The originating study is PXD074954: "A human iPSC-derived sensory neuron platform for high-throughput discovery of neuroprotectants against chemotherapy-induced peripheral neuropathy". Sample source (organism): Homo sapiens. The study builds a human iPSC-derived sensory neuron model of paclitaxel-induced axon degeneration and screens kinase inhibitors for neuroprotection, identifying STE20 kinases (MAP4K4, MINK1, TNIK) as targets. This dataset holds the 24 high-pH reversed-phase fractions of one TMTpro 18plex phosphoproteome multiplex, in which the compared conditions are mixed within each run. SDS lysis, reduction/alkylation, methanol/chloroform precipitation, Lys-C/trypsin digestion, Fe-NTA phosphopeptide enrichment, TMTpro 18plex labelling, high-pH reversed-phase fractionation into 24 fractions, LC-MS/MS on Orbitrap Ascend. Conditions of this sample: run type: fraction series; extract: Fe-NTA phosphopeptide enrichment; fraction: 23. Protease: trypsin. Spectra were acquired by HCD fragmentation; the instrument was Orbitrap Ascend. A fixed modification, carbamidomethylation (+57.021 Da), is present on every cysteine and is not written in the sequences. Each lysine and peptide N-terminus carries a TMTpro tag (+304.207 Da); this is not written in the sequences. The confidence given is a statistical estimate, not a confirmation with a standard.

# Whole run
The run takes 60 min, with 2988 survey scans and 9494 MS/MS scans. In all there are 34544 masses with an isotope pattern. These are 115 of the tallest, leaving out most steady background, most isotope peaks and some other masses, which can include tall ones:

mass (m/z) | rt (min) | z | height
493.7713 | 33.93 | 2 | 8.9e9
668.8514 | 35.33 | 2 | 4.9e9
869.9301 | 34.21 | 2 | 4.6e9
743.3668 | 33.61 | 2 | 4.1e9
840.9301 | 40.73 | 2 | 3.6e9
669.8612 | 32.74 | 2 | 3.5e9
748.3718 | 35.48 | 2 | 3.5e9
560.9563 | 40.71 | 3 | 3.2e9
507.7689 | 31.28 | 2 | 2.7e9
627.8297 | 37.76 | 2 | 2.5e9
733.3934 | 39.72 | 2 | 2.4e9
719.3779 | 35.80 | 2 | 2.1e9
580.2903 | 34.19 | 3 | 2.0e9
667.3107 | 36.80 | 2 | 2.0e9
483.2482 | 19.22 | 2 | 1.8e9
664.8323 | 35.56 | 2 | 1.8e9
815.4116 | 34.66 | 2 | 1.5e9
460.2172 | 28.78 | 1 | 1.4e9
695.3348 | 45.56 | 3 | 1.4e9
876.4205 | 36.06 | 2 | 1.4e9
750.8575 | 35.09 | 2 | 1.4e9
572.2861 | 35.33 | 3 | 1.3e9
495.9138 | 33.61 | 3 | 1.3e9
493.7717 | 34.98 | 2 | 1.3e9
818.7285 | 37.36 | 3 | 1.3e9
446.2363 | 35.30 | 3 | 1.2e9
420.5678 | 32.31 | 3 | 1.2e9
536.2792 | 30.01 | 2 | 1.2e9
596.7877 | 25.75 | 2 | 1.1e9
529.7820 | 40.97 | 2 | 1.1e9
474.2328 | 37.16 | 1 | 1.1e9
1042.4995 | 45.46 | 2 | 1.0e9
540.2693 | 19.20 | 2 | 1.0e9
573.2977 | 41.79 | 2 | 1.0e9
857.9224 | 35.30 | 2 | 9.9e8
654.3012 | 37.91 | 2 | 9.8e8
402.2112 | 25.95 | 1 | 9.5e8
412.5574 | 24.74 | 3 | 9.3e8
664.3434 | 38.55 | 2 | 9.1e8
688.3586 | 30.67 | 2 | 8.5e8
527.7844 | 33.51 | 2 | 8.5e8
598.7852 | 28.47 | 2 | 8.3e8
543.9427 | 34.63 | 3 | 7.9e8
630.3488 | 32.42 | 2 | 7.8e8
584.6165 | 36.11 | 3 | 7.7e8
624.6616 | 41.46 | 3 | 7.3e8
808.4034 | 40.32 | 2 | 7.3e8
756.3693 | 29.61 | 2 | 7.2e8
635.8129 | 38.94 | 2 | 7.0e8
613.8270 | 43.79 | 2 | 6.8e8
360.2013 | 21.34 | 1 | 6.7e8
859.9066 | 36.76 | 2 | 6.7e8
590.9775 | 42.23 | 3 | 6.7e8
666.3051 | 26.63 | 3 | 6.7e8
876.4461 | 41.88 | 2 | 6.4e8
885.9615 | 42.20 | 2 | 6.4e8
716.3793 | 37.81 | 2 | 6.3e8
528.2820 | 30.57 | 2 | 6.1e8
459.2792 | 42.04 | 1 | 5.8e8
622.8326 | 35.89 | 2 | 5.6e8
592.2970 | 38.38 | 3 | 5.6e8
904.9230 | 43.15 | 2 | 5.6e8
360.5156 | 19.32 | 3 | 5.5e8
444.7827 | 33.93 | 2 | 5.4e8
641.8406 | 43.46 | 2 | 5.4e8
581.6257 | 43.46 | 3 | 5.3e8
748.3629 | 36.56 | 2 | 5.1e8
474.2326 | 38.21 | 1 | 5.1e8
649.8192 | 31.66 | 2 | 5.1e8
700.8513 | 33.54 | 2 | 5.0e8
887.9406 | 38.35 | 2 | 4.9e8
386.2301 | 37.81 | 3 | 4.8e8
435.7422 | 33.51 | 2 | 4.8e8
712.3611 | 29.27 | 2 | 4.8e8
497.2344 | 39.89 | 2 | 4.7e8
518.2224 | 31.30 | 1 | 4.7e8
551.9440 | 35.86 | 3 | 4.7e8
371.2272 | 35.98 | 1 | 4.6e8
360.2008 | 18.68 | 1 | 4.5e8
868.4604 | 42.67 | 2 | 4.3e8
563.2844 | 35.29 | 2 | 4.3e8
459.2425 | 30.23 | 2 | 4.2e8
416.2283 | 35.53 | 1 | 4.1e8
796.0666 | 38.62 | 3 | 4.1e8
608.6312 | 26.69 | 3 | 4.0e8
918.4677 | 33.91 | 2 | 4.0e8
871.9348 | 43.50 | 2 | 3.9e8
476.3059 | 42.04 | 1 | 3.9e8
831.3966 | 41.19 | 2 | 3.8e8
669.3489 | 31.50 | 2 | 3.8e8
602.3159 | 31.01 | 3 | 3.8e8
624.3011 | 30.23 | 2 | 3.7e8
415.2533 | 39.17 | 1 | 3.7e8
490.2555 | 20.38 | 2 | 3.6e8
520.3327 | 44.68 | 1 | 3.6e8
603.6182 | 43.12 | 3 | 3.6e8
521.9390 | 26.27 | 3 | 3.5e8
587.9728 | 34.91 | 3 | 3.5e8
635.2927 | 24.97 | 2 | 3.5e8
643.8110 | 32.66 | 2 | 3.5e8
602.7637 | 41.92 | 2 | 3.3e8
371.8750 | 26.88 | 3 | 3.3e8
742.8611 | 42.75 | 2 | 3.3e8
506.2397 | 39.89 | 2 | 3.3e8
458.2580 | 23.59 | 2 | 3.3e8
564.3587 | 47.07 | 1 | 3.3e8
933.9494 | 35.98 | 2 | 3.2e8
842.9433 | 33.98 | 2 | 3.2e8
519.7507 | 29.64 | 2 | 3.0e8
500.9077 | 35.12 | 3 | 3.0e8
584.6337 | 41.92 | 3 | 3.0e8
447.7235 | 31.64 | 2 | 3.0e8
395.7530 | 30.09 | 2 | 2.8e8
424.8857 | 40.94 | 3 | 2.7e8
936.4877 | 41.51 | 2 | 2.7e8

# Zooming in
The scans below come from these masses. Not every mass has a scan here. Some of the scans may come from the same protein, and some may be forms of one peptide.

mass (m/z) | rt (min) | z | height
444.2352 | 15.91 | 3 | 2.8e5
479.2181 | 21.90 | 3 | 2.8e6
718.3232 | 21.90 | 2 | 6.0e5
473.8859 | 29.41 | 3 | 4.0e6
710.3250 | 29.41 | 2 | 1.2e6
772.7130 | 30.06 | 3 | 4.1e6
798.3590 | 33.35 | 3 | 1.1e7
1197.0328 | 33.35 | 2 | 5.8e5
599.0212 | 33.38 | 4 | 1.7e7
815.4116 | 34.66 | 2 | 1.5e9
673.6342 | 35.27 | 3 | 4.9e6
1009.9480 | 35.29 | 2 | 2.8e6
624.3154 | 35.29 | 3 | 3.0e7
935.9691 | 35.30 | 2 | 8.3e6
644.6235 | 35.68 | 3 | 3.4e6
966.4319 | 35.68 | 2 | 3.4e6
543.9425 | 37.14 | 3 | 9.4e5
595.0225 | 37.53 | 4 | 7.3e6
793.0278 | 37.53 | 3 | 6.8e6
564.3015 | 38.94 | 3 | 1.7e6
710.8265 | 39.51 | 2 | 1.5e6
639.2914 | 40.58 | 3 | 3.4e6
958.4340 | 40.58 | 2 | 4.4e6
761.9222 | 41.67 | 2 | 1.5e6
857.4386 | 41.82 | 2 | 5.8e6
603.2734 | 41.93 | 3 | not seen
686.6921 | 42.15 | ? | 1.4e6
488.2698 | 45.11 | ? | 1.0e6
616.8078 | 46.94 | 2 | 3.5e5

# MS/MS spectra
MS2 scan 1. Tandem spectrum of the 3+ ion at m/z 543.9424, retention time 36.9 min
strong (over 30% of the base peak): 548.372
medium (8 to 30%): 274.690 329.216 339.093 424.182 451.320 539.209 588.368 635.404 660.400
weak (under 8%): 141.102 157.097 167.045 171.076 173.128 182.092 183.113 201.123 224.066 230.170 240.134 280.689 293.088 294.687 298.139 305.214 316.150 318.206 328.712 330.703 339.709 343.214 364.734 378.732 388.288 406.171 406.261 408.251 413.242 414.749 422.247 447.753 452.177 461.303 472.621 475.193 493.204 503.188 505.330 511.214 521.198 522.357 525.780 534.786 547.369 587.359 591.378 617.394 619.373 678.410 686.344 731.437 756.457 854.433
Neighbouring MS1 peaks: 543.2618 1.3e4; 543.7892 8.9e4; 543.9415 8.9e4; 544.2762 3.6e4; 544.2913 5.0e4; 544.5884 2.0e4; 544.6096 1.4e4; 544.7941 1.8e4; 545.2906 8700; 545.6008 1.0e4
Peptide call: TVT[Phospho]PASS[Phospho]AK [very likely] or TVT[Phospho]PAS[Phospho]SAK [long shot]
The doubt is over which residue is modified.
Source protein: Dihydropyrimidinase-related protein 2 (DPYSL2, Q16555)
Peak assignments for the first candidate: y1 451.320, b3-H3PO4 588.368, y4-H3PO4²⁺ 339.709, y4-H3PO4 678.410, y2 522.357, b5-H3PO4 756.457, b1 406.261, b2 505.330, y3-H3PO4 591.378, whole tag 305.214, b3 686.344, b5 854.433

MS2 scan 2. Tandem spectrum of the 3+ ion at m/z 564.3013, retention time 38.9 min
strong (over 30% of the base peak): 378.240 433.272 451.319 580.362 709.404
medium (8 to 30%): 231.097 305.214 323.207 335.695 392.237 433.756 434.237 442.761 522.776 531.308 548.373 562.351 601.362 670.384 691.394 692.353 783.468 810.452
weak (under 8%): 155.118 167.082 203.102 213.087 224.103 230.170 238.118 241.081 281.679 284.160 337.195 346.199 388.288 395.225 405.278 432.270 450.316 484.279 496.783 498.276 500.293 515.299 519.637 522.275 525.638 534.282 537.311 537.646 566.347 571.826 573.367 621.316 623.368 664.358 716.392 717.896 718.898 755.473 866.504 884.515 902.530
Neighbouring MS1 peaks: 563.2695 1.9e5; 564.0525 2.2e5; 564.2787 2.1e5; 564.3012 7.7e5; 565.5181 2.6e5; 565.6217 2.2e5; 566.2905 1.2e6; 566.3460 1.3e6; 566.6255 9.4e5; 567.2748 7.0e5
Peptide call: QPAS[Phospho]LTEEK [near certain]
Source protein: Membrane-associated guanylate kinase, WW and PDZ domain-containing protein 1 (MAGI1, Q96QZ7)
Peak assignments: b1 433.272, y1 451.319, y2 580.362, y3 709.404, b4-H3PO4 670.384, y4 810.452, b5-H3PO4 783.468, b3 601.362, y2-H2O 562.351, y3-H2O 691.394, int(TE) 231.097, whole tag 305.214, int(TE-CO) 203.102, b6-H3PO4 884.515, a1 405.278, int(TE-H2O) 213.087, y2-H2O²⁺ 281.679, y3-H2O²⁺ 346.199, y6-H3PO4²⁺ 496.783, a3 573.367

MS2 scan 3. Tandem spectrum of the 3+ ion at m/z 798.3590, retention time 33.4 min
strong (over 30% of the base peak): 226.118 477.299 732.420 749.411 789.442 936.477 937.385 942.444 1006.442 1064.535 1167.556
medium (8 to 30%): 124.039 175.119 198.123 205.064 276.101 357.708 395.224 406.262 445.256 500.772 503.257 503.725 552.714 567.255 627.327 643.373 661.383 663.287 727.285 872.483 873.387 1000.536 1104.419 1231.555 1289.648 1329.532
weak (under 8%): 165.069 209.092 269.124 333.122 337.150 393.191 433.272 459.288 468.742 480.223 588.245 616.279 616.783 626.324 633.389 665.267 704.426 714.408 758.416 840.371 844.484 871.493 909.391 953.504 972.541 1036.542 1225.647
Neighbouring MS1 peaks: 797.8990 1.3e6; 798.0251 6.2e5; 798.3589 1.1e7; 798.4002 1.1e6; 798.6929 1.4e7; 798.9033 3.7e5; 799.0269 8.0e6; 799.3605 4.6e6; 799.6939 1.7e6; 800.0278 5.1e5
Peptide call: TAPSAGM[Oxidation]QPQPS[Phospho]LCSSAM[Oxidation]R [near certain]
Source protein: Calcium/calmodulin-dependent protein kinase type II subunit gamma (CAMK2G, Q13555)
Peak assignments: y9-H3PO4 1006.442, b6 789.442, b2 477.299, int(QP) 226.118, b8 1064.535, b5 732.420, b7 936.477, b4 661.383, y11-H3PO4 1231.555, b1 406.262, b8-CH4SO 1000.536, y9²⁺ 552.714, b7-CH4SO 872.483, b10 1289.648, b4-H2O 643.373, y9 1104.419, y5 567.255, y6-CH4SO 663.287, y6 727.285, int(QP-CO) 198.123, y9-H3PO4²⁺ 503.725, int(M[Oxidation]Q) 276.101, y11 1329.532, y5-CH4SO 503.257, y1 175.119, int(GM[Oxidation]) 205.064, a5 704.426, y11²⁺ 665.267, y11-H3PO4²⁺+i 616.783, b5-H2O 714.408, b2-H2O 459.288, b10-CH4SO 1225.647, int(PSAGM[Oxidation]Q) 588.245, int(GM[Oxidation]Q) 333.122, y4 480.223, y11-H3PO4²⁺ 616.279, y7 840.371, a8 1036.542, a4 633.389, y8-H3PO4 909.391, y3 393.191

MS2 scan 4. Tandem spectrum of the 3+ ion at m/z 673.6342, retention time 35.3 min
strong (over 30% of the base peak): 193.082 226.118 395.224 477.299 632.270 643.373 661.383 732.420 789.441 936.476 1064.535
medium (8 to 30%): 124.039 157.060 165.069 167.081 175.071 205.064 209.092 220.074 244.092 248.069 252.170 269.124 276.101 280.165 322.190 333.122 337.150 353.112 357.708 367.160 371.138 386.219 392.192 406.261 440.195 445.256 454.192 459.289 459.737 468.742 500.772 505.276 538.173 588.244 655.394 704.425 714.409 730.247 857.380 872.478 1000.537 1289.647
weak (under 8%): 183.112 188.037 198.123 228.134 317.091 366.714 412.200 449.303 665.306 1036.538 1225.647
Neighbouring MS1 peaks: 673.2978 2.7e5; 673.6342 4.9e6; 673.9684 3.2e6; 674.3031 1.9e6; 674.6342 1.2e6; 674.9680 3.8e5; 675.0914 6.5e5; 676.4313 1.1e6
Relative to scan 3, this peptide measures about 374.17 Da lighter. The peaks in common include scan 3's b1, b2, b4, b5, b6, b7, b8 and b10. Moved by the same mass: scan 3's y5 to 193.082 (y2 here), y6 to 353.112 (y3 here), y9 to 730.247 (y6 here).
Peptide call: TAPSAGM[Oxidation]QPQPS[Phospho]LCSS [near certain]
Source protein: Calcium/calmodulin-dependent protein kinase type II subunit gamma (CAMK2G, Q13555)
Peak assignments: b2 477.299, b6 789.441, b4 661.383, b8 1064.535, b5 732.420, int(QP) 226.118, y2 193.082, b7 936.476, y6-H3PO4 632.270, b4-H2O 643.373, b1 406.261, y8-H3PO4 857.380, b10 1289.647, y2-H2O 175.071, b8-CH4SO 1000.537, int(M[Oxidation]Q) 276.101, y3 353.112, y6 730.247, int(CS) 248.069, b7-CH4SO 872.478, int(GM[Oxidation]) 205.064, int(GM[Oxidation]Q) 333.122, int(PSAGM[Oxidation]Q) 588.244, b2-H2O 459.289, b5-H2O 714.409, a5 704.425, int(CS-CO) 220.074, int(PS[Phospho]LC) 538.173, a8 1036.538, b10-CH4SO 1225.647, a2 449.303, int(QP-CO) 198.123

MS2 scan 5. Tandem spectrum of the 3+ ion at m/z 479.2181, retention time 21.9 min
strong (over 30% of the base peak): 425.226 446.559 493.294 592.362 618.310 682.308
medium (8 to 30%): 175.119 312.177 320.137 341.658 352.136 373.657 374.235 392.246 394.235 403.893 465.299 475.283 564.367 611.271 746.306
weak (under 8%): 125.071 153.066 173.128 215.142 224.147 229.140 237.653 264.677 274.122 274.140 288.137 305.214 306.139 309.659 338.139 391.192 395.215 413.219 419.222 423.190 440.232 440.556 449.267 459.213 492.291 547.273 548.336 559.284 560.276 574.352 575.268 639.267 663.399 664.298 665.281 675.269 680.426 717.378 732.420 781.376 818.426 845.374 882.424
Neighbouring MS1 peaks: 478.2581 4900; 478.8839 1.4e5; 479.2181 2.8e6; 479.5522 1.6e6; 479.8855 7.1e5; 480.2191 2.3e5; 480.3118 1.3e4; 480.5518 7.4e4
Peptide call: STVAS[Phospho]M[Oxidation]M[Oxidation]HR [near certain]
Source protein: Calcium/calmodulin-dependent protein kinase type II subunit gamma (CAMK2G, Q13555) (or a close relative)
Peak assignments: b2 493.294, b3 592.362, p-H3PO4³⁺ 446.559, y6-H3PO4 746.306, b2-H2O 475.283, b1 392.246, y1 175.119, y6-H3PO4²⁺ 373.657, a3 564.367, y2 312.177, a2 465.299, y5-H3PO4 675.269, y3-CH4SO 395.215, b4 663.399, b3-H2O 574.352, y3 459.213, y5-H3PO4²⁺ 338.139, whole tag 305.214, b5-H3PO4 732.420, y7-H3PO4 845.374, y7-H3PO4²⁺ 423.190

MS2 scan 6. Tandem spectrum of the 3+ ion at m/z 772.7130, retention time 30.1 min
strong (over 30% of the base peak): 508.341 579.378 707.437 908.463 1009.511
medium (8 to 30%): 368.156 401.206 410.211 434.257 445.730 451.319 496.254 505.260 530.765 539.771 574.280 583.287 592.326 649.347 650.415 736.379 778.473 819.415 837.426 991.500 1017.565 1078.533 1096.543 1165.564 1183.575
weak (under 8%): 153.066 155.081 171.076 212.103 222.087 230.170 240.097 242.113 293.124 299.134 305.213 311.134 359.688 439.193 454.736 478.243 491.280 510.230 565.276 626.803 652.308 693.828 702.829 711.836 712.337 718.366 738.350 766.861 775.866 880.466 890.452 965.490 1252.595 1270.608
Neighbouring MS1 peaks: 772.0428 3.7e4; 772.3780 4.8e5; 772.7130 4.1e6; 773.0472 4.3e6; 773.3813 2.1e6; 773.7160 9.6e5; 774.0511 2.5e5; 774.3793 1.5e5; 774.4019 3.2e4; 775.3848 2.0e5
Peptide call: EGTGSTATSSSS[Phospho]TAGAAGK [toss-up] or EGTGSTATSSS[Phospho]STAGAAGK [long shot] or EGTGSTATSSSST[Phospho]AGAAGK [long shot] or EGTGSTATSS[Phospho]SSTAGAAGK [long shot]
The doubt is over which residue is modified.
Source protein: Eukaryotic translation initiation factor 3 subunit H (EIF3H, O15372)
Peak assignments for the first candidate: y2 508.341, y3 579.378, y5 707.437, b7 908.463, b8 1009.511, b6 837.426, y4 650.415, y6 778.473, b9 1096.543, y1 451.319, b10 1183.575, b5 736.379, b10-H2O 1165.564, b6-H2O 819.415, b4 649.347, b3 592.326, b1 434.257, b8-H2O 991.500, b9-H2O 1078.533, b7-H2O 890.452, b11 1270.608, whole tag 305.213, b5-H2O 718.366, b2 491.280, b11-H2O 1252.595, a7 880.466

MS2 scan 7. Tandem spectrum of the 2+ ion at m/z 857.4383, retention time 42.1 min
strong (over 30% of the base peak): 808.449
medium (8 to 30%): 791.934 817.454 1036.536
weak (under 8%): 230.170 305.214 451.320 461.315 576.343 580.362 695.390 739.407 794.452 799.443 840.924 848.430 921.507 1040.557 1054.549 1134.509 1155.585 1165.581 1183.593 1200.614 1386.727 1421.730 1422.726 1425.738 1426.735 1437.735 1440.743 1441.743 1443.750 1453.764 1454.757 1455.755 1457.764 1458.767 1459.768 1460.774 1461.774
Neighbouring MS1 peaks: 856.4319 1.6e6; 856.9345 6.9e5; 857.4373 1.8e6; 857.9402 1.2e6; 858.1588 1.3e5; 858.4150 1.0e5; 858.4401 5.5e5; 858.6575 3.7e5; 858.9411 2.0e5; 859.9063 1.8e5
Peptide call: RDYS[Phospho]IDEK [near certain]
Source protein: Voltage-dependent calcium channel beta subunit-associated regulatory protein (CBARP, Q8N350)
Peak assignments: p-H3PO4²⁺ 808.449, b6-H3PO4 1036.536, y2 580.362, b2 576.343, y1 451.320, b7-H3PO4 1165.581, whole tag 305.214, y6-H3PO4 1040.557, b1 461.315, y3 695.390, b5-H3PO4 921.507, p-H2O²⁺ 848.430, y7-H3PO4 1155.585, b3 739.407, b6 1134.509

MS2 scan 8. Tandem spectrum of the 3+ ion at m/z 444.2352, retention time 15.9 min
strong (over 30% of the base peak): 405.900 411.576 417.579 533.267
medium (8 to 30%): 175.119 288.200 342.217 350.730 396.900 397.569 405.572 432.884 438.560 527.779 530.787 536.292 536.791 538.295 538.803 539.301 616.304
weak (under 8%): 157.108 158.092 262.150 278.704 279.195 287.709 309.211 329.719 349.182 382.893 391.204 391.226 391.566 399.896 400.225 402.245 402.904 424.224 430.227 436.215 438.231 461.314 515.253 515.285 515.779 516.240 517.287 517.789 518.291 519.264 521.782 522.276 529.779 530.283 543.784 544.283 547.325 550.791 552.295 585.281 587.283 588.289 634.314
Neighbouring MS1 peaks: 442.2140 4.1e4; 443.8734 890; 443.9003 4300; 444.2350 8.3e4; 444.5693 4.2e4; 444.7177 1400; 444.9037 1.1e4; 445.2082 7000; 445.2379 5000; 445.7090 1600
Peptide call: RRT[Phospho]PSSSR [near certain]
Source protein: Serine/arginine-rich splicing factor 11 (SRSF11, Q05519)
Peak assignments: p-H3PO4³⁺ 411.576, y5 533.267, b3-H3PO4²⁺ 350.730, y1 175.119, p-NH3³⁺ 438.560, y6-H3PO4 616.304, y5-H2O 515.253, y1-NH3 158.092, p-H2O³⁺ 438.231, b2²⁺ 309.211, y1-H2O 157.108, y2 262.150, b3-NH3²⁺ 391.204, y4 436.215, y5-NH3 516.240, b1 461.314, y3 349.182

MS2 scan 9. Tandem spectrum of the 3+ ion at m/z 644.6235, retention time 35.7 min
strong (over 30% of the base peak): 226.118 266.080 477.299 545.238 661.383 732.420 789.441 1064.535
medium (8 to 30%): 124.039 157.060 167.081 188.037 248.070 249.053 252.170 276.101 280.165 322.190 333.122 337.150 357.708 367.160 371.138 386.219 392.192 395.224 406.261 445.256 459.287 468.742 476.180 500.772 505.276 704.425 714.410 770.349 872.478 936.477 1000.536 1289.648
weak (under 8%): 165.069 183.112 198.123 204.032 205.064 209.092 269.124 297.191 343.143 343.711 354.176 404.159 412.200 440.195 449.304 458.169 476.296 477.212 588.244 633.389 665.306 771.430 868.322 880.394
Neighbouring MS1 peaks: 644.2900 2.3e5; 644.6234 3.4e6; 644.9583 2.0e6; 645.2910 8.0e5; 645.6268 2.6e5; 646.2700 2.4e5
Relative to scan 4, this peptide measures about 87.03 Da lighter. Shared peaks include scan 4's b1, b2, b4, b5, b6, b7, b8 and b10. Moved by the same mass: scan 4's y3 to 266.080 (y2 here).
Peptide call: TAPSAGM[Oxidation]QPQPS[Phospho]LCS [near certain]
Source protein: Calcium/calmodulin-dependent protein kinase type II subunit gamma (CAMK2G, Q13555)
Peak assignments: b2 477.299, b6 789.441, b4 661.383, y2 266.080, int(QP) 226.118, b5 732.420, y5-H3PO4 545.238, b8 1064.535, b1 406.261, b7 936.477, y7-H3PO4 770.349, int(M[Oxidation]Q) 276.101, y2-H2O 248.070, b8-CH4SO 1000.536, int(GM[Oxidation]Q) 333.122, a5 704.425, b10 1289.648, b5-H2O 714.410, b2-H2O 459.287, b7-CH4SO 872.478, int(PSAGM[Oxidation]Q) 588.244, int(GM[Oxidation]) 205.064, a2 449.304, a4 633.389, b6-H2O 771.430, int(AGM[Oxidation]Q) 404.159, int(QPQ) 354.176, int(QP-CO) 198.123, y7 868.322

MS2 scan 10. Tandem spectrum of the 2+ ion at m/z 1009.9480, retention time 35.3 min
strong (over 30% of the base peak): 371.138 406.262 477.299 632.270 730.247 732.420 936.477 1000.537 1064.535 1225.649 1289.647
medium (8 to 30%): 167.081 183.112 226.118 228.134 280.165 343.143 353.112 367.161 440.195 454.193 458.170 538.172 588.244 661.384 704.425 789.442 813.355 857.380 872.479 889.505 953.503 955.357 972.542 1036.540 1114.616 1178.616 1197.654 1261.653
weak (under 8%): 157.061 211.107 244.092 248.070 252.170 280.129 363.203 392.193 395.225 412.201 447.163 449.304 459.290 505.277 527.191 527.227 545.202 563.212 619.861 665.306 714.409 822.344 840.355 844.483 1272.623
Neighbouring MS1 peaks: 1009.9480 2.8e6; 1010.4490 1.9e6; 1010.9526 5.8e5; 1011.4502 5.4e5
The same neutral mass as scan 4, in a different charge state and at about the same time. The peaks in common include scan 4's b4, b5, b6, b7, b8, b10, y3 and y6.
Peptide call: TAPSAGM[Oxidation]QPQPS[Phospho]LCSS [very likely]
Source protein: Calcium/calmodulin-dependent protein kinase type II subunit gamma (CAMK2G, Q13555)
Peak assignments: b8 1064.535, b10 1289.647, y6-H3PO4 632.270, b2 477.299, b8-CH4SO 1000.537, y6 730.247, b10-CH4SO 1225.649, b5 732.420, b7 936.477, b1 406.262, y8-H3PO4 857.380, b6 789.442, int(QP) 226.118, b4 661.384, a10 1261.653, b7-CH4SO 872.479, y3 353.112, a8 1036.540, y8 955.357, int(PSAGM[Oxidation]Q) 588.244, a5 704.425, int(PS[Phospho]LC) 538.172, int(CS) 248.070, b2-H2O 459.290, a2 449.304, b5-H2O 714.409, b10-NH3 1272.623

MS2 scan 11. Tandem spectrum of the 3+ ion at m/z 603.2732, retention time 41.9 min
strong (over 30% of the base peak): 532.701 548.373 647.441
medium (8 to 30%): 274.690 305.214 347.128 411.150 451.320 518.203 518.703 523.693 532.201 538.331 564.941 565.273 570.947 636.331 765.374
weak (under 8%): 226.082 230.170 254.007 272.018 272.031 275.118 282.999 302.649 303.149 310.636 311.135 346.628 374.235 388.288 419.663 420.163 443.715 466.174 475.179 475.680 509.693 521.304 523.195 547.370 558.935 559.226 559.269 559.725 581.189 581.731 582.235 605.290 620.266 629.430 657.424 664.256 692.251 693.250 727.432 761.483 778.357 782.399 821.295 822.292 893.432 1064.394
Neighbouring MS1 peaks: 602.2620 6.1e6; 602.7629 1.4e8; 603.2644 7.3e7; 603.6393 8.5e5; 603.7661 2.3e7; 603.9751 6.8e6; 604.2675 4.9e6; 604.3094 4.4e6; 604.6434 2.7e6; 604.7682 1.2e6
Peptide call: not identified

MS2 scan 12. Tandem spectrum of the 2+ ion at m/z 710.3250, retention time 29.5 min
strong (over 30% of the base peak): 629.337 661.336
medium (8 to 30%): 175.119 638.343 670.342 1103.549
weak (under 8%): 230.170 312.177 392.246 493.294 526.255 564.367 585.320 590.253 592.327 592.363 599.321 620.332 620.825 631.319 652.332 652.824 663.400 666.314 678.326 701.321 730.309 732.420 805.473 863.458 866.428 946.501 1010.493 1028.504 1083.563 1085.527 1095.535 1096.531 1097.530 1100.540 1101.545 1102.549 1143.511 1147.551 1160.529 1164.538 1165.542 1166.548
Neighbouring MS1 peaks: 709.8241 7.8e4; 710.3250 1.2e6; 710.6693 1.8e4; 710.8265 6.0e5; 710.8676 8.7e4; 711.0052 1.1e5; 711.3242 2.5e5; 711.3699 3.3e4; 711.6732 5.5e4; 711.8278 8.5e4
Relative to scan 5, this peptide measures about 16.00 Da lighter. The peaks in common include that scan's b1, b2, b3, b4, y1 and y2.
Peptide call: STVAS[Phospho]MM[Oxidation]HR [very likely] or STVAS[Phospho]M[Oxidation]MHR [long shot]
The doubt is over which residue is modified.
Source protein: Calcium/calmodulin-dependent protein kinase type II subunit gamma (CAMK2G, Q13555) (or a close relative)
Peak assignments for the first candidate: p-H3PO4²⁺ 661.336, y1 175.119, p-CH4SO²⁺ 678.326, b5-H3PO4 732.420, y2 312.177, b4 663.400, b3 592.363, b1 392.246, a3 564.367, b8-H3PO4 1147.551, y4-CH4SO 526.255, y4 590.253, b2 493.294, b7-H3PO4 1010.493, b6-H3PO4 863.458, p-H2O²⁺ 701.321, y6-H3PO4 730.309

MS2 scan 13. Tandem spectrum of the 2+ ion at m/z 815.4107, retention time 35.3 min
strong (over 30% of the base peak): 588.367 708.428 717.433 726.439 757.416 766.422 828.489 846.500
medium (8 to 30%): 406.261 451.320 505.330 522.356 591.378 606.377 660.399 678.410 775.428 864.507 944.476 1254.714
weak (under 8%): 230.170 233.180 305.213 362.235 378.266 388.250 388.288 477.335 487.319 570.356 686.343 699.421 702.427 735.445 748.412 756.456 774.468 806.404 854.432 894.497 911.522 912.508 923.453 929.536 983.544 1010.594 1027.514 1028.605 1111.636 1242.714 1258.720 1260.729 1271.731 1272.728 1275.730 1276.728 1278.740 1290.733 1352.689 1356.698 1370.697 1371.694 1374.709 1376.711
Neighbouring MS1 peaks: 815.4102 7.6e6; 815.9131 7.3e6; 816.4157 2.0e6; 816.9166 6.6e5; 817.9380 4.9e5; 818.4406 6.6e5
The same neutral mass as scan 1, in a different charge state, but 2 min earlier. The peaks in common include scan 1's b1, b2, b3, b5, y1 and y2.
Peptide call: TVT[Phospho]PASS[Phospho]AK [likely] or TVT[Phospho]PAS[Phospho]SAK [long shot]
The doubt is over which residue is modified.
Source protein: Dihydropyrimidinase-related protein 2 (DPYSL2, Q16555)
Peak assignments for the first candidate: b3-H3PO4 588.367, p-H3PO4²⁺ 766.422, y6-H3PO4 846.500, b1 406.261, b2 505.330, y2 522.356, y6 944.476, y1 451.320, y4-H3PO4 678.410, y3-H3PO4 591.378, whole tag 305.213, b5 854.432, b5-H3PO4 756.456, b6-H2O 923.453, y7-H3PO4 1027.514, a2 477.335, p-H2O²⁺ 806.404, b3 686.343, a1 378.266, b2-H2O 487.319

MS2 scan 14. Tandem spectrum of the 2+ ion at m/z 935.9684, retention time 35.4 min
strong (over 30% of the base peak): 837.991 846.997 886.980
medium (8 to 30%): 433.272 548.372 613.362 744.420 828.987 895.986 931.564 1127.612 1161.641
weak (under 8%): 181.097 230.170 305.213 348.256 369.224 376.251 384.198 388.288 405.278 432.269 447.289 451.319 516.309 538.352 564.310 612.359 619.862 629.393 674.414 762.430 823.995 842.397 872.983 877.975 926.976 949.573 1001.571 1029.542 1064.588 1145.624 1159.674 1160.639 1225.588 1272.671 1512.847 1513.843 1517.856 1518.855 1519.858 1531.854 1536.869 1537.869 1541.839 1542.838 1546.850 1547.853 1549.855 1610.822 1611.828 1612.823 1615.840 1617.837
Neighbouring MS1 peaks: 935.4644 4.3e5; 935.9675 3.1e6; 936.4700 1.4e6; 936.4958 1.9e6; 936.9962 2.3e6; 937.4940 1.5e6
Peptide call: AAS[Phospho]LDTRGS[Phospho]PK [near certain]
Source protein: Voltage-dependent calcium channel beta subunit-associated regulatory protein (CBARP, Q8N350)
Peak assignments: p-H3PO4²⁺ 886.980, y2 548.372, b5-H3PO4 744.420, y6-H3PO4 931.564, y6 1029.542, b9-H3PO4 1225.588, whole tag 305.213, b1 376.251, b3-H3PO4 516.309, y1 451.319, b2 447.289, y4-H3PO4 674.414, b5 842.397, b7-H3PO4 1001.571, b4-H3PO4 629.393, a1 348.256, y8-H3PO4 1159.674

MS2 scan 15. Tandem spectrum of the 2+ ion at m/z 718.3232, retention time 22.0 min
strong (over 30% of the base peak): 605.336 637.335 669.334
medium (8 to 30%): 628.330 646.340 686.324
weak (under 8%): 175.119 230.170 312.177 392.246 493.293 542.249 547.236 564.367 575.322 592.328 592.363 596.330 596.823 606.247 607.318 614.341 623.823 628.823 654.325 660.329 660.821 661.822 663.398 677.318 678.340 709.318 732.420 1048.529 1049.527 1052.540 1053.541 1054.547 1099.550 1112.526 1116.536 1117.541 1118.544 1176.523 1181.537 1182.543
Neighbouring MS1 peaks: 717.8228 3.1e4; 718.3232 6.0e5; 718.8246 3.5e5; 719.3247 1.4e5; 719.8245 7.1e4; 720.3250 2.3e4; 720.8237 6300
The same neutral mass as scan 5, at another charge and at about the same time. Shared peaks include that scan's b1, b2, b3, b4, y1 and y2.
Peptide call: STVAS[Phospho]M[Oxidation]M[Oxidation]HR [near certain]
Source protein: Calcium/calmodulin-dependent protein kinase type II subunit gamma (CAMK2G, Q13555) (or a close relative)
Peak assignments: p-H3PO4²⁺ 669.334, p-CH4SO²⁺ 686.324, y1 175.119, a3 564.367, b5-H3PO4 732.420, y2 312.177, b1 392.246, b2 493.293, b3 592.363, y4-CH4SO 542.249, b4 663.398, p-H2O²⁺ 709.318, y4 606.247

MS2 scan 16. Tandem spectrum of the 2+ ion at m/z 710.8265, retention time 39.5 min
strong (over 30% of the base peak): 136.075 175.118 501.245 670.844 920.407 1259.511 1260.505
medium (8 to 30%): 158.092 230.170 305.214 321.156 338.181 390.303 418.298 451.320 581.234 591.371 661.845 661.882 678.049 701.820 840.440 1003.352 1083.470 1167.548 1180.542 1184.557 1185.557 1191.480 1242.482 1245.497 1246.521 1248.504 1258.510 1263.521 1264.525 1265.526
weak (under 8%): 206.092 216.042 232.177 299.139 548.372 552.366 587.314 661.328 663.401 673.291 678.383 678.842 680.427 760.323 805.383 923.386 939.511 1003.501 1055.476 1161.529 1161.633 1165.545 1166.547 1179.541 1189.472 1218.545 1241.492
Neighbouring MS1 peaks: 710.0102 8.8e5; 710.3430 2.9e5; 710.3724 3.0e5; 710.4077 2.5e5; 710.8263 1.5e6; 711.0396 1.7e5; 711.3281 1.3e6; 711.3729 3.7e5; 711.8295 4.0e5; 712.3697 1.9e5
Peptide call: IY[Phospho]SGDYYR [likely] or LY[Phospho]SGDYYR [long shot]
Leucine and isoleucine cannot be told apart here.
Source protein: Tyrosine-protein kinase receptor TYRO3 (TYRO3, Q06418) (or a close relative)
Peak assignments for the first candidate: y3 501.245, b5 920.407, y1 175.118, Y immonium 136.075, b1 418.298, b6 1083.470, y7 1003.352, y2 338.181, y2-NH3 321.156, y1-NH3 158.092, whole tag 305.214, p-H2O²⁺ 701.820, a1 390.303, b4 805.383, a6 1055.476, y5 673.291, b2 661.328, y6 760.323, Y(ph) immonium 216.042

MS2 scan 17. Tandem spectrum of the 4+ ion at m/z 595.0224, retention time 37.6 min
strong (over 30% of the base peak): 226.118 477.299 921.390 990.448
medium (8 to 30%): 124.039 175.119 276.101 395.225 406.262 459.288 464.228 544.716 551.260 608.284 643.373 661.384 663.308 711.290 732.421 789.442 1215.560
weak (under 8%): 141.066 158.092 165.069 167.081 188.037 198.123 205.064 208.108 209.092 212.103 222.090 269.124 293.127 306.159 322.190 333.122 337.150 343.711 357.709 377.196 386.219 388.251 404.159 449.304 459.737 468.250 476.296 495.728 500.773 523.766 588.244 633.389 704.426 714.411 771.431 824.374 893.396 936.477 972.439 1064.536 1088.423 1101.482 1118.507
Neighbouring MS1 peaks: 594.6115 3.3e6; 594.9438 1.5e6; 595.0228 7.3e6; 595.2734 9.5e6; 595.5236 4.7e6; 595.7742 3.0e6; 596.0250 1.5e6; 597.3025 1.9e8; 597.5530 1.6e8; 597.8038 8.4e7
Compared with scan 3, this peptide measures about 15.99 Da lighter. The peaks in common include that scan's b1, b2, b4, b5, b6, b7, b8 and y1. Moved by the same mass: scan 3's y3 to 377.196, y4 to 464.228, y5 to 551.260, y6 to 711.290, y7 to 824.374.
Peptide call: TAPSAGM[Oxidation]QPQPS[Phospho]LCSSAMR [near certain]
Source protein: Calcium/calmodulin-dependent protein kinase type II subunit gamma (CAMK2G, Q13555)
Peak assignments: y9-H3PO4 990.448, b2 477.299, int(QP) 226.118, y6 711.290, b4 661.384, y5 551.260, y11-H3PO4 1215.560, b1 406.262, b6 789.442, b4-H2O 643.373, b5 732.421, y11-H3PO4²⁺ 608.284, y1 175.119, y4 464.228, int(M[Oxidation]Q) 276.101, b2-H2O 459.288, y9²⁺ 544.716, int(GM[Oxidation]Q) 333.122, b8 1064.536, y9-H3PO4²⁺ 495.728, y8-H3PO4 893.396, a2 449.304, int(QP-CO) 198.123, int(GM[Oxidation]) 205.064, b7 936.477, int(PSAGM[Oxidation]Q) 588.244, y7 824.374, b6-H2O 771.431, y3 377.196, y10-H3PO4 1118.507, b5-H2O 714.411, y1-NH3 158.092, a4 633.389, a5 704.426, y2 306.159, int(AGM[Oxidation]Q) 404.159, y9 1088.423

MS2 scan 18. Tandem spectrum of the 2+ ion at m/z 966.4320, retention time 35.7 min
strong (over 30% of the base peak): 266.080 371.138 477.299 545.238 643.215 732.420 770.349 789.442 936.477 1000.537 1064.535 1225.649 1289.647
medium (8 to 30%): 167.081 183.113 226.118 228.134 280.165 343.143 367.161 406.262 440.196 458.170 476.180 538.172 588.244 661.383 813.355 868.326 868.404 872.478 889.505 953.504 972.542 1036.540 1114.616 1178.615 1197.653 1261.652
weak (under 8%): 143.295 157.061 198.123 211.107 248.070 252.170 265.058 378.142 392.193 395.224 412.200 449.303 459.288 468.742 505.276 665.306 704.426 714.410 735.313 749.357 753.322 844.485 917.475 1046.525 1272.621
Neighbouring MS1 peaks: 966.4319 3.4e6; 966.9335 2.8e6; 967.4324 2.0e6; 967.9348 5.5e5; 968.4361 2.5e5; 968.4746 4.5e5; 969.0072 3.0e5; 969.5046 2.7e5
The same neutral mass as scan 9, at another charge and at about the same time. The peaks in common include that scan's b4, b5, b6, b7, b8, b10, y2 and y7.
Peptide call: TAPSAGM[Oxidation]QPQPS[Phospho]LCS [near certain]
Source protein: Calcium/calmodulin-dependent protein kinase type II subunit gamma (CAMK2G, Q13555)
Peak assignments: b8 1064.535, b10 1289.647, y5-H3PO4 545.238, b8-CH4SO 1000.537, b2 477.299, y2 266.080, y5 643.215, b10-CH4SO 1225.649, b7 936.477, b6 789.442, b5 732.420, y7-H3PO4 770.349, b1 406.262, int(QP) 226.118, b4 661.383, a10 1261.652, b7-CH4SO 872.478, y7 868.326, a8 1036.540, int(PSAGM[Oxidation]Q) 588.244, int(PS[Phospho]LC) 538.172, b2-H2O 459.288, a5 704.426, y2-H2O 248.070, b5-H2O 714.410, a2 449.303, int(PS[Phospho]) 265.058, b8-H2O 1046.525, b10-NH3 1272.621, int(QP-CO) 198.123, int(PS[Phospho]L) 378.142

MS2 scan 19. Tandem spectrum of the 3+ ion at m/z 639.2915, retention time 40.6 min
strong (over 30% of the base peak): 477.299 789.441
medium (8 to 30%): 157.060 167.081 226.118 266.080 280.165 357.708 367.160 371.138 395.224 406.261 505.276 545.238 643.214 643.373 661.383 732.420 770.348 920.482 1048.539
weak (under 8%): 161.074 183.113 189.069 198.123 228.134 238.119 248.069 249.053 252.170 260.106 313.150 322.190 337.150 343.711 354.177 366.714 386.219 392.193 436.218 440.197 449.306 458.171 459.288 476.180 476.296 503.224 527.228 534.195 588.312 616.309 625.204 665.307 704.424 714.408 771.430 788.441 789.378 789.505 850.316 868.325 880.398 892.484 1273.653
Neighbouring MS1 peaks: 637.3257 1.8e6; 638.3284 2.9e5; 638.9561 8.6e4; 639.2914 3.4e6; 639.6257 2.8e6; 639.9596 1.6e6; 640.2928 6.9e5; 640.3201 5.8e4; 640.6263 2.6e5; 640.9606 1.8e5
Against scan 9, the neutral mass is about 16.00 Da lighter. The peaks in common include that scan's b1, b2, b4, b5, b6, y2 and y7. Shifted by that mass: scan 9's b7 to 920.482, b8 to 1048.539, b10 to 1273.653.
Peptide call: TAPSAGMQPQPS[Phospho]LCS [very likely]
Source protein: Calcium/calmodulin-dependent protein kinase type II subunit gamma (CAMK2G, Q13555)
Peak assignments: b6 789.441, b2 477.299, b4 661.383, y5-H3PO4 545.238, y7-H3PO4 770.348, b4-H2O 643.373, int(QP) 226.118, b5 732.420, b7 920.482, b8 1048.539, y2 266.080, b1 406.261, y5 643.214, int(MQ) 260.106, b2-H2O 459.288, a7 892.484, int(GM-CO) 161.074, y2-H2O 248.069, y7 868.325, a5 704.424, y7-H2O 850.316, b5-H2O 714.408, b10 1273.653, int(PSAG) 313.150, a2 449.306, y5-H2O 625.204, int(QP-CO) 198.123, b6-H2O 771.430, int(QPQ) 354.177, int(GM) 189.069

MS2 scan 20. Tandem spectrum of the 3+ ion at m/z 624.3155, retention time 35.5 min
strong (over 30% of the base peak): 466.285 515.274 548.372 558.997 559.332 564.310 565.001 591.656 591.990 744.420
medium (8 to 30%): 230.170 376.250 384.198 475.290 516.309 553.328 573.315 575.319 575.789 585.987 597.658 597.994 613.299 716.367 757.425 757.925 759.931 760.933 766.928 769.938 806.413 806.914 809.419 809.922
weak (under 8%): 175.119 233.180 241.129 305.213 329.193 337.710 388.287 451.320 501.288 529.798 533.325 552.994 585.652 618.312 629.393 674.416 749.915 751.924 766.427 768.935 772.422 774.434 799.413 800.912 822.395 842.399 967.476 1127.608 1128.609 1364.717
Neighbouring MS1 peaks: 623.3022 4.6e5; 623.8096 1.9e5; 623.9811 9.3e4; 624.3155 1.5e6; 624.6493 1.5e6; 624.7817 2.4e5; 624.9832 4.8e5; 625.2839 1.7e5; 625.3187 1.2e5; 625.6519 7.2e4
Same neutral mass as scan 14, at another charge and at about the same time. The peaks in common include scan 14's b1, b5, y1 and y2.
Peptide call: AAS[Phospho]LDTRGS[Phospho]PK [near certain]
Source protein: Voltage-dependent calcium channel beta subunit-associated regulatory protein (CBARP, Q8N350)
Peak assignments: p-H3PO4³⁺+i 591.990, y2 548.372, p-H3PO4³⁺ 591.656, b5-H3PO4 744.420, y6-H3PO4²⁺ 466.285, y6²⁺ 515.274, b9-H3PO4²⁺ 613.299, b1 376.250, b3-H3PO4 516.309, whole tag 305.213, y4-H3PO4 674.416, y1 451.320, b5 842.399, b8-H3PO4²⁺ 529.798, b7-H3PO4²⁺ 501.288, b4-H3PO4 629.393, y4-H3PO4²⁺ 337.710, p-H2O³⁺ 618.312

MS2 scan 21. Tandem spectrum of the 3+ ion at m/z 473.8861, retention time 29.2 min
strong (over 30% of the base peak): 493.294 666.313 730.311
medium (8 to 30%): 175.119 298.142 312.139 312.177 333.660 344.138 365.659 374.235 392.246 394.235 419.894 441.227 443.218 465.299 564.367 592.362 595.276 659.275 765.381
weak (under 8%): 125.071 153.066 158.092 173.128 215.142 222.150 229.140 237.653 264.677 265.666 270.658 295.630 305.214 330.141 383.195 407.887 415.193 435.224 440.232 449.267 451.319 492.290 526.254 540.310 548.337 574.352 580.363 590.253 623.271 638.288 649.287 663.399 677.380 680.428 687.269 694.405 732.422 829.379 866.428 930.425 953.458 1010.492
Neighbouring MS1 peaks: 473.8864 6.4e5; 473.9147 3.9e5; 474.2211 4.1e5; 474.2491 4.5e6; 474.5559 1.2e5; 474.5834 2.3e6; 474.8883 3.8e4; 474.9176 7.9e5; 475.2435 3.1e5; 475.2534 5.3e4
The same neutral mass as scan 12, in a different charge state and at about the same time. A modification may sit on another residue here, which would move the fragments between the two sites. The peaks in common include scan 12's b1, b2, b3, b4, y1, y2 and y4.
Peptide call: STVAS[Phospho]M[Oxidation]MHR [near certain]
Source protein: Calcium/calmodulin-dependent protein kinase type II subunit gamma (CAMK2G, Q13555) (or a close relative)
Peak assignments: b2 493.294, y6-H3PO4 730.311, b3 592.362, y1 175.119, b1 392.246, p-H3PO4³⁺ 441.227, y6-H3PO4²⁺ 365.659, y3 443.218, y2 312.177, a3 564.367, a2 465.299, y5-H3PO4 659.275, whole tag 305.214, b3-H2O 574.352, y5-H3PO4²⁺ 330.141, b8²⁺ 623.271, b4 663.399, y7-H3PO4²⁺ 415.193, y7-H3PO4 829.379, b5-H3PO4 732.422, y8-H3PO4 930.425, y1-NH3 158.092, y4-CH4SO 526.254, y4²⁺ 295.630, b7-H3PO4 1010.492, y4 590.253

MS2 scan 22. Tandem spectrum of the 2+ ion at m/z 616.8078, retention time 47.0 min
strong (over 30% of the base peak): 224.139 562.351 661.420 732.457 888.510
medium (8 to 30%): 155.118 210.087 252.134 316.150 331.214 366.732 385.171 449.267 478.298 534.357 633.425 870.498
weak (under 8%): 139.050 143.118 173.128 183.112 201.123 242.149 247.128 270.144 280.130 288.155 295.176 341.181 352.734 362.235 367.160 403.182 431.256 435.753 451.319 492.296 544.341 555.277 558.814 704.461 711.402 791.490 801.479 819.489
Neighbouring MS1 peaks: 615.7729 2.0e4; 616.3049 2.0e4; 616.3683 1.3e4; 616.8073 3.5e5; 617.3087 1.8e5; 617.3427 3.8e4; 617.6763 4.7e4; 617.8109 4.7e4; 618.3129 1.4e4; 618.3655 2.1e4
Peptide call: GSLVASS[Phospho]LD [near certain]
Source protein: Protein KIBRA (WWC1, Q8IX03)
Peak assignments: b4 661.420, b3 562.351, b5 732.457, b7-H3PO4 888.510, y3-H3PO4 316.150, b2 449.267, a4 633.425, a3 534.357, y4-H3PO4 403.182, y2 247.128, int(SL-H2O) 183.112, b6 819.489, int(SL-CO) 173.128, b3-H2O 544.341, a5 704.461, int(SL) 201.123, b1 362.235, b2-H2O 431.256, b6-H2O 801.479, a6 791.490

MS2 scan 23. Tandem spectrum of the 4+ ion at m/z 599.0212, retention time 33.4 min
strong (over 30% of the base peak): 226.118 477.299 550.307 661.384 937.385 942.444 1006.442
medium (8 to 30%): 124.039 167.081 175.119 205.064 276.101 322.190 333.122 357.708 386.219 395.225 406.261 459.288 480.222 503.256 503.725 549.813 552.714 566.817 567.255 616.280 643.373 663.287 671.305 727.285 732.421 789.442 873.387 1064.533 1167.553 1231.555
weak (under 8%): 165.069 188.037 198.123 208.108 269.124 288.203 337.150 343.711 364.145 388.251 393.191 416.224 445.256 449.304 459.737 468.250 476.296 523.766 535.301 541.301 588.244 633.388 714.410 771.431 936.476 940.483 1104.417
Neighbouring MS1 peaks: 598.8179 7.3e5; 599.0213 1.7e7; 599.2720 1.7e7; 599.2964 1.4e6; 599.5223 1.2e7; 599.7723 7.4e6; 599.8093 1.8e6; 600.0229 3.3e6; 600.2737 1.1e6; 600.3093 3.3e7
The same neutral mass as scan 3, in a different charge state and at about the same time. Shared peaks include scan 3's b8, y1, y3, y4, y5, y6, y9 and y9²⁺.
Peptide call: TAPSAGM[Oxidation]QPQPS[Phospho]LCSSAM[Oxidation]R [near certain]
Source protein: Calcium/calmodulin-dependent protein kinase type II subunit gamma (CAMK2G, Q13555)
Peak assignments: b2 477.299, y9-H3PO4 1006.442, int(QP) 226.118, b4 661.384, b4-H2O 643.373, y5 567.255, b6 789.442, y6 727.285, b1 406.261, y11-H3PO4²⁺ 616.280, b5 732.421, y11-H3PO4 1231.555, y5-CH4SO 503.256, y6-CH4SO 663.287, int(M[Oxidation]Q) 276.101, y9²⁺ 552.714, b8 1064.533, y9-H3PO4²⁺ 503.725, int(GM[Oxidation]Q) 333.122, y4 480.222, b2-H2O 459.288, int(GM[Oxidation]) 205.064, y1 175.119, b7 936.476, int(QP-CO) 198.123, a2 449.304, y4-CH4SO 416.224, int(PSAGM[Oxidation]Q) 588.244, b5-H2O 714.410, b6-H2O 771.431, y3 393.191, y9 1104.417, a4 633.388, y6²⁺ 364.145

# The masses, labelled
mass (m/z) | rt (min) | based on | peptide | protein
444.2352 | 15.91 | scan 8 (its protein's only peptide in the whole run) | RRT[Phospho]PSSSR | SRSF11 (rests on one peptide)
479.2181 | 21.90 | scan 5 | STVAS[Phospho]M[Oxidation]M[Oxidation]HR | CAMK2G (or a close relative)
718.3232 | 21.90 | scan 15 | STVAS[Phospho]M[Oxidation]M[Oxidation]HR | CAMK2G (or a close relative)
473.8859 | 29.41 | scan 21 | STVAS[Phospho]M[Oxidation]MHR | CAMK2G (or a close relative)
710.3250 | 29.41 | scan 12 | STVAS[Phospho]MM[Oxidation]HR (site uncertain) | CAMK2G (or a close relative)
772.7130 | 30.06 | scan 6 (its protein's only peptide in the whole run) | EGTGSTATSSSS[Phospho]TAGAAGK (site uncertain) | EIF3H (rests on one peptide)
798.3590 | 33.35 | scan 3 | TAPSAGM[Oxidation]QPQPS[Phospho]LCSSAM[Oxidation]R | CAMK2G
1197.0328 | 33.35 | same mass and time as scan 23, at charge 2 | TAPSAGM[Oxidation]QPQPS[Phospho]LCSSAM[Oxidation]R | CAMK2G
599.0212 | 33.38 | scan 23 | TAPSAGM[Oxidation]QPQPS[Phospho]LCSSAM[Oxidation]R | CAMK2G
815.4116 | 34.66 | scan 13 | TVT[Phospho]PASS[Phospho]AK (site uncertain) | DPYSL2
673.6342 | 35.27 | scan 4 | TAPSAGM[Oxidation]QPQPS[Phospho]LCSS | CAMK2G
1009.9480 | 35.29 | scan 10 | TAPSAGM[Oxidation]QPQPS[Phospho]LCSS | CAMK2G
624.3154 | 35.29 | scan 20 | AAS[Phospho]LDTRGS[Phospho]PK | CBARP
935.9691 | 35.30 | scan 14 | AAS[Phospho]LDTRGS[Phospho]PK | CBARP
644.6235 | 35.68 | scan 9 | TAPSAGM[Oxidation]QPQPS[Phospho]LCS | CAMK2G
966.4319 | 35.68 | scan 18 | TAPSAGM[Oxidation]QPQPS[Phospho]LCS | CAMK2G
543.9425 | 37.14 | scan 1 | TVT[Phospho]PASS[Phospho]AK (site uncertain) | DPYSL2
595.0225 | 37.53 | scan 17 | TAPSAGM[Oxidation]QPQPS[Phospho]LCSSAMR | CAMK2G
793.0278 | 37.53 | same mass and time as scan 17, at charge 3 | TAPSAGM[Oxidation]QPQPS[Phospho]LCSSAMR | CAMK2G
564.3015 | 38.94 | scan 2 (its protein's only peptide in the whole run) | QPAS[Phospho]LTEEK | MAGI1 (rests on one peptide)
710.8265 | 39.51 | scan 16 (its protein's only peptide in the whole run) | IY[Phospho]SGDYYR (I or L uncertain) | TYRO3 (or a close relative) (rests on one peptide)
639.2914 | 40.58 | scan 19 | TAPSAGMQPQPS[Phospho]LCS | CAMK2G
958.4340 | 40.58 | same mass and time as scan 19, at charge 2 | TAPSAGMQPQPS[Phospho]LCS | CAMK2G
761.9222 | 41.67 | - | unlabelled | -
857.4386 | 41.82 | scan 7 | RDYS[Phospho]IDEK | CBARP
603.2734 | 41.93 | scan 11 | unlabelled | -
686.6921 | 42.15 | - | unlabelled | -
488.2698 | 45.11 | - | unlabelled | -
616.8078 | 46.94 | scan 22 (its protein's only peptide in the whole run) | GSLVASS[Phospho]LD | WWC1 (rests on one peptide)

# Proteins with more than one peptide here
- Scans 3, 4, 5, 9, 10, 12, 15, 17, 18, 19, 21 and 23: 4 peptides of Calcium/calmodulin-dependent protein kinase type II subunit gamma (CAMK2G, Q13555). These scans cover residues 276-284 and 408-426 of its 558 residues. 1 of the peptides could also come from a close relative.
- Scans 7, 14 and 20: 2 peptides of Voltage-dependent calcium channel beta subunit-associated regulatory protein (CBARP, Q8N350). These scans cover residues 320-330 and 538-545 of its 705 residues.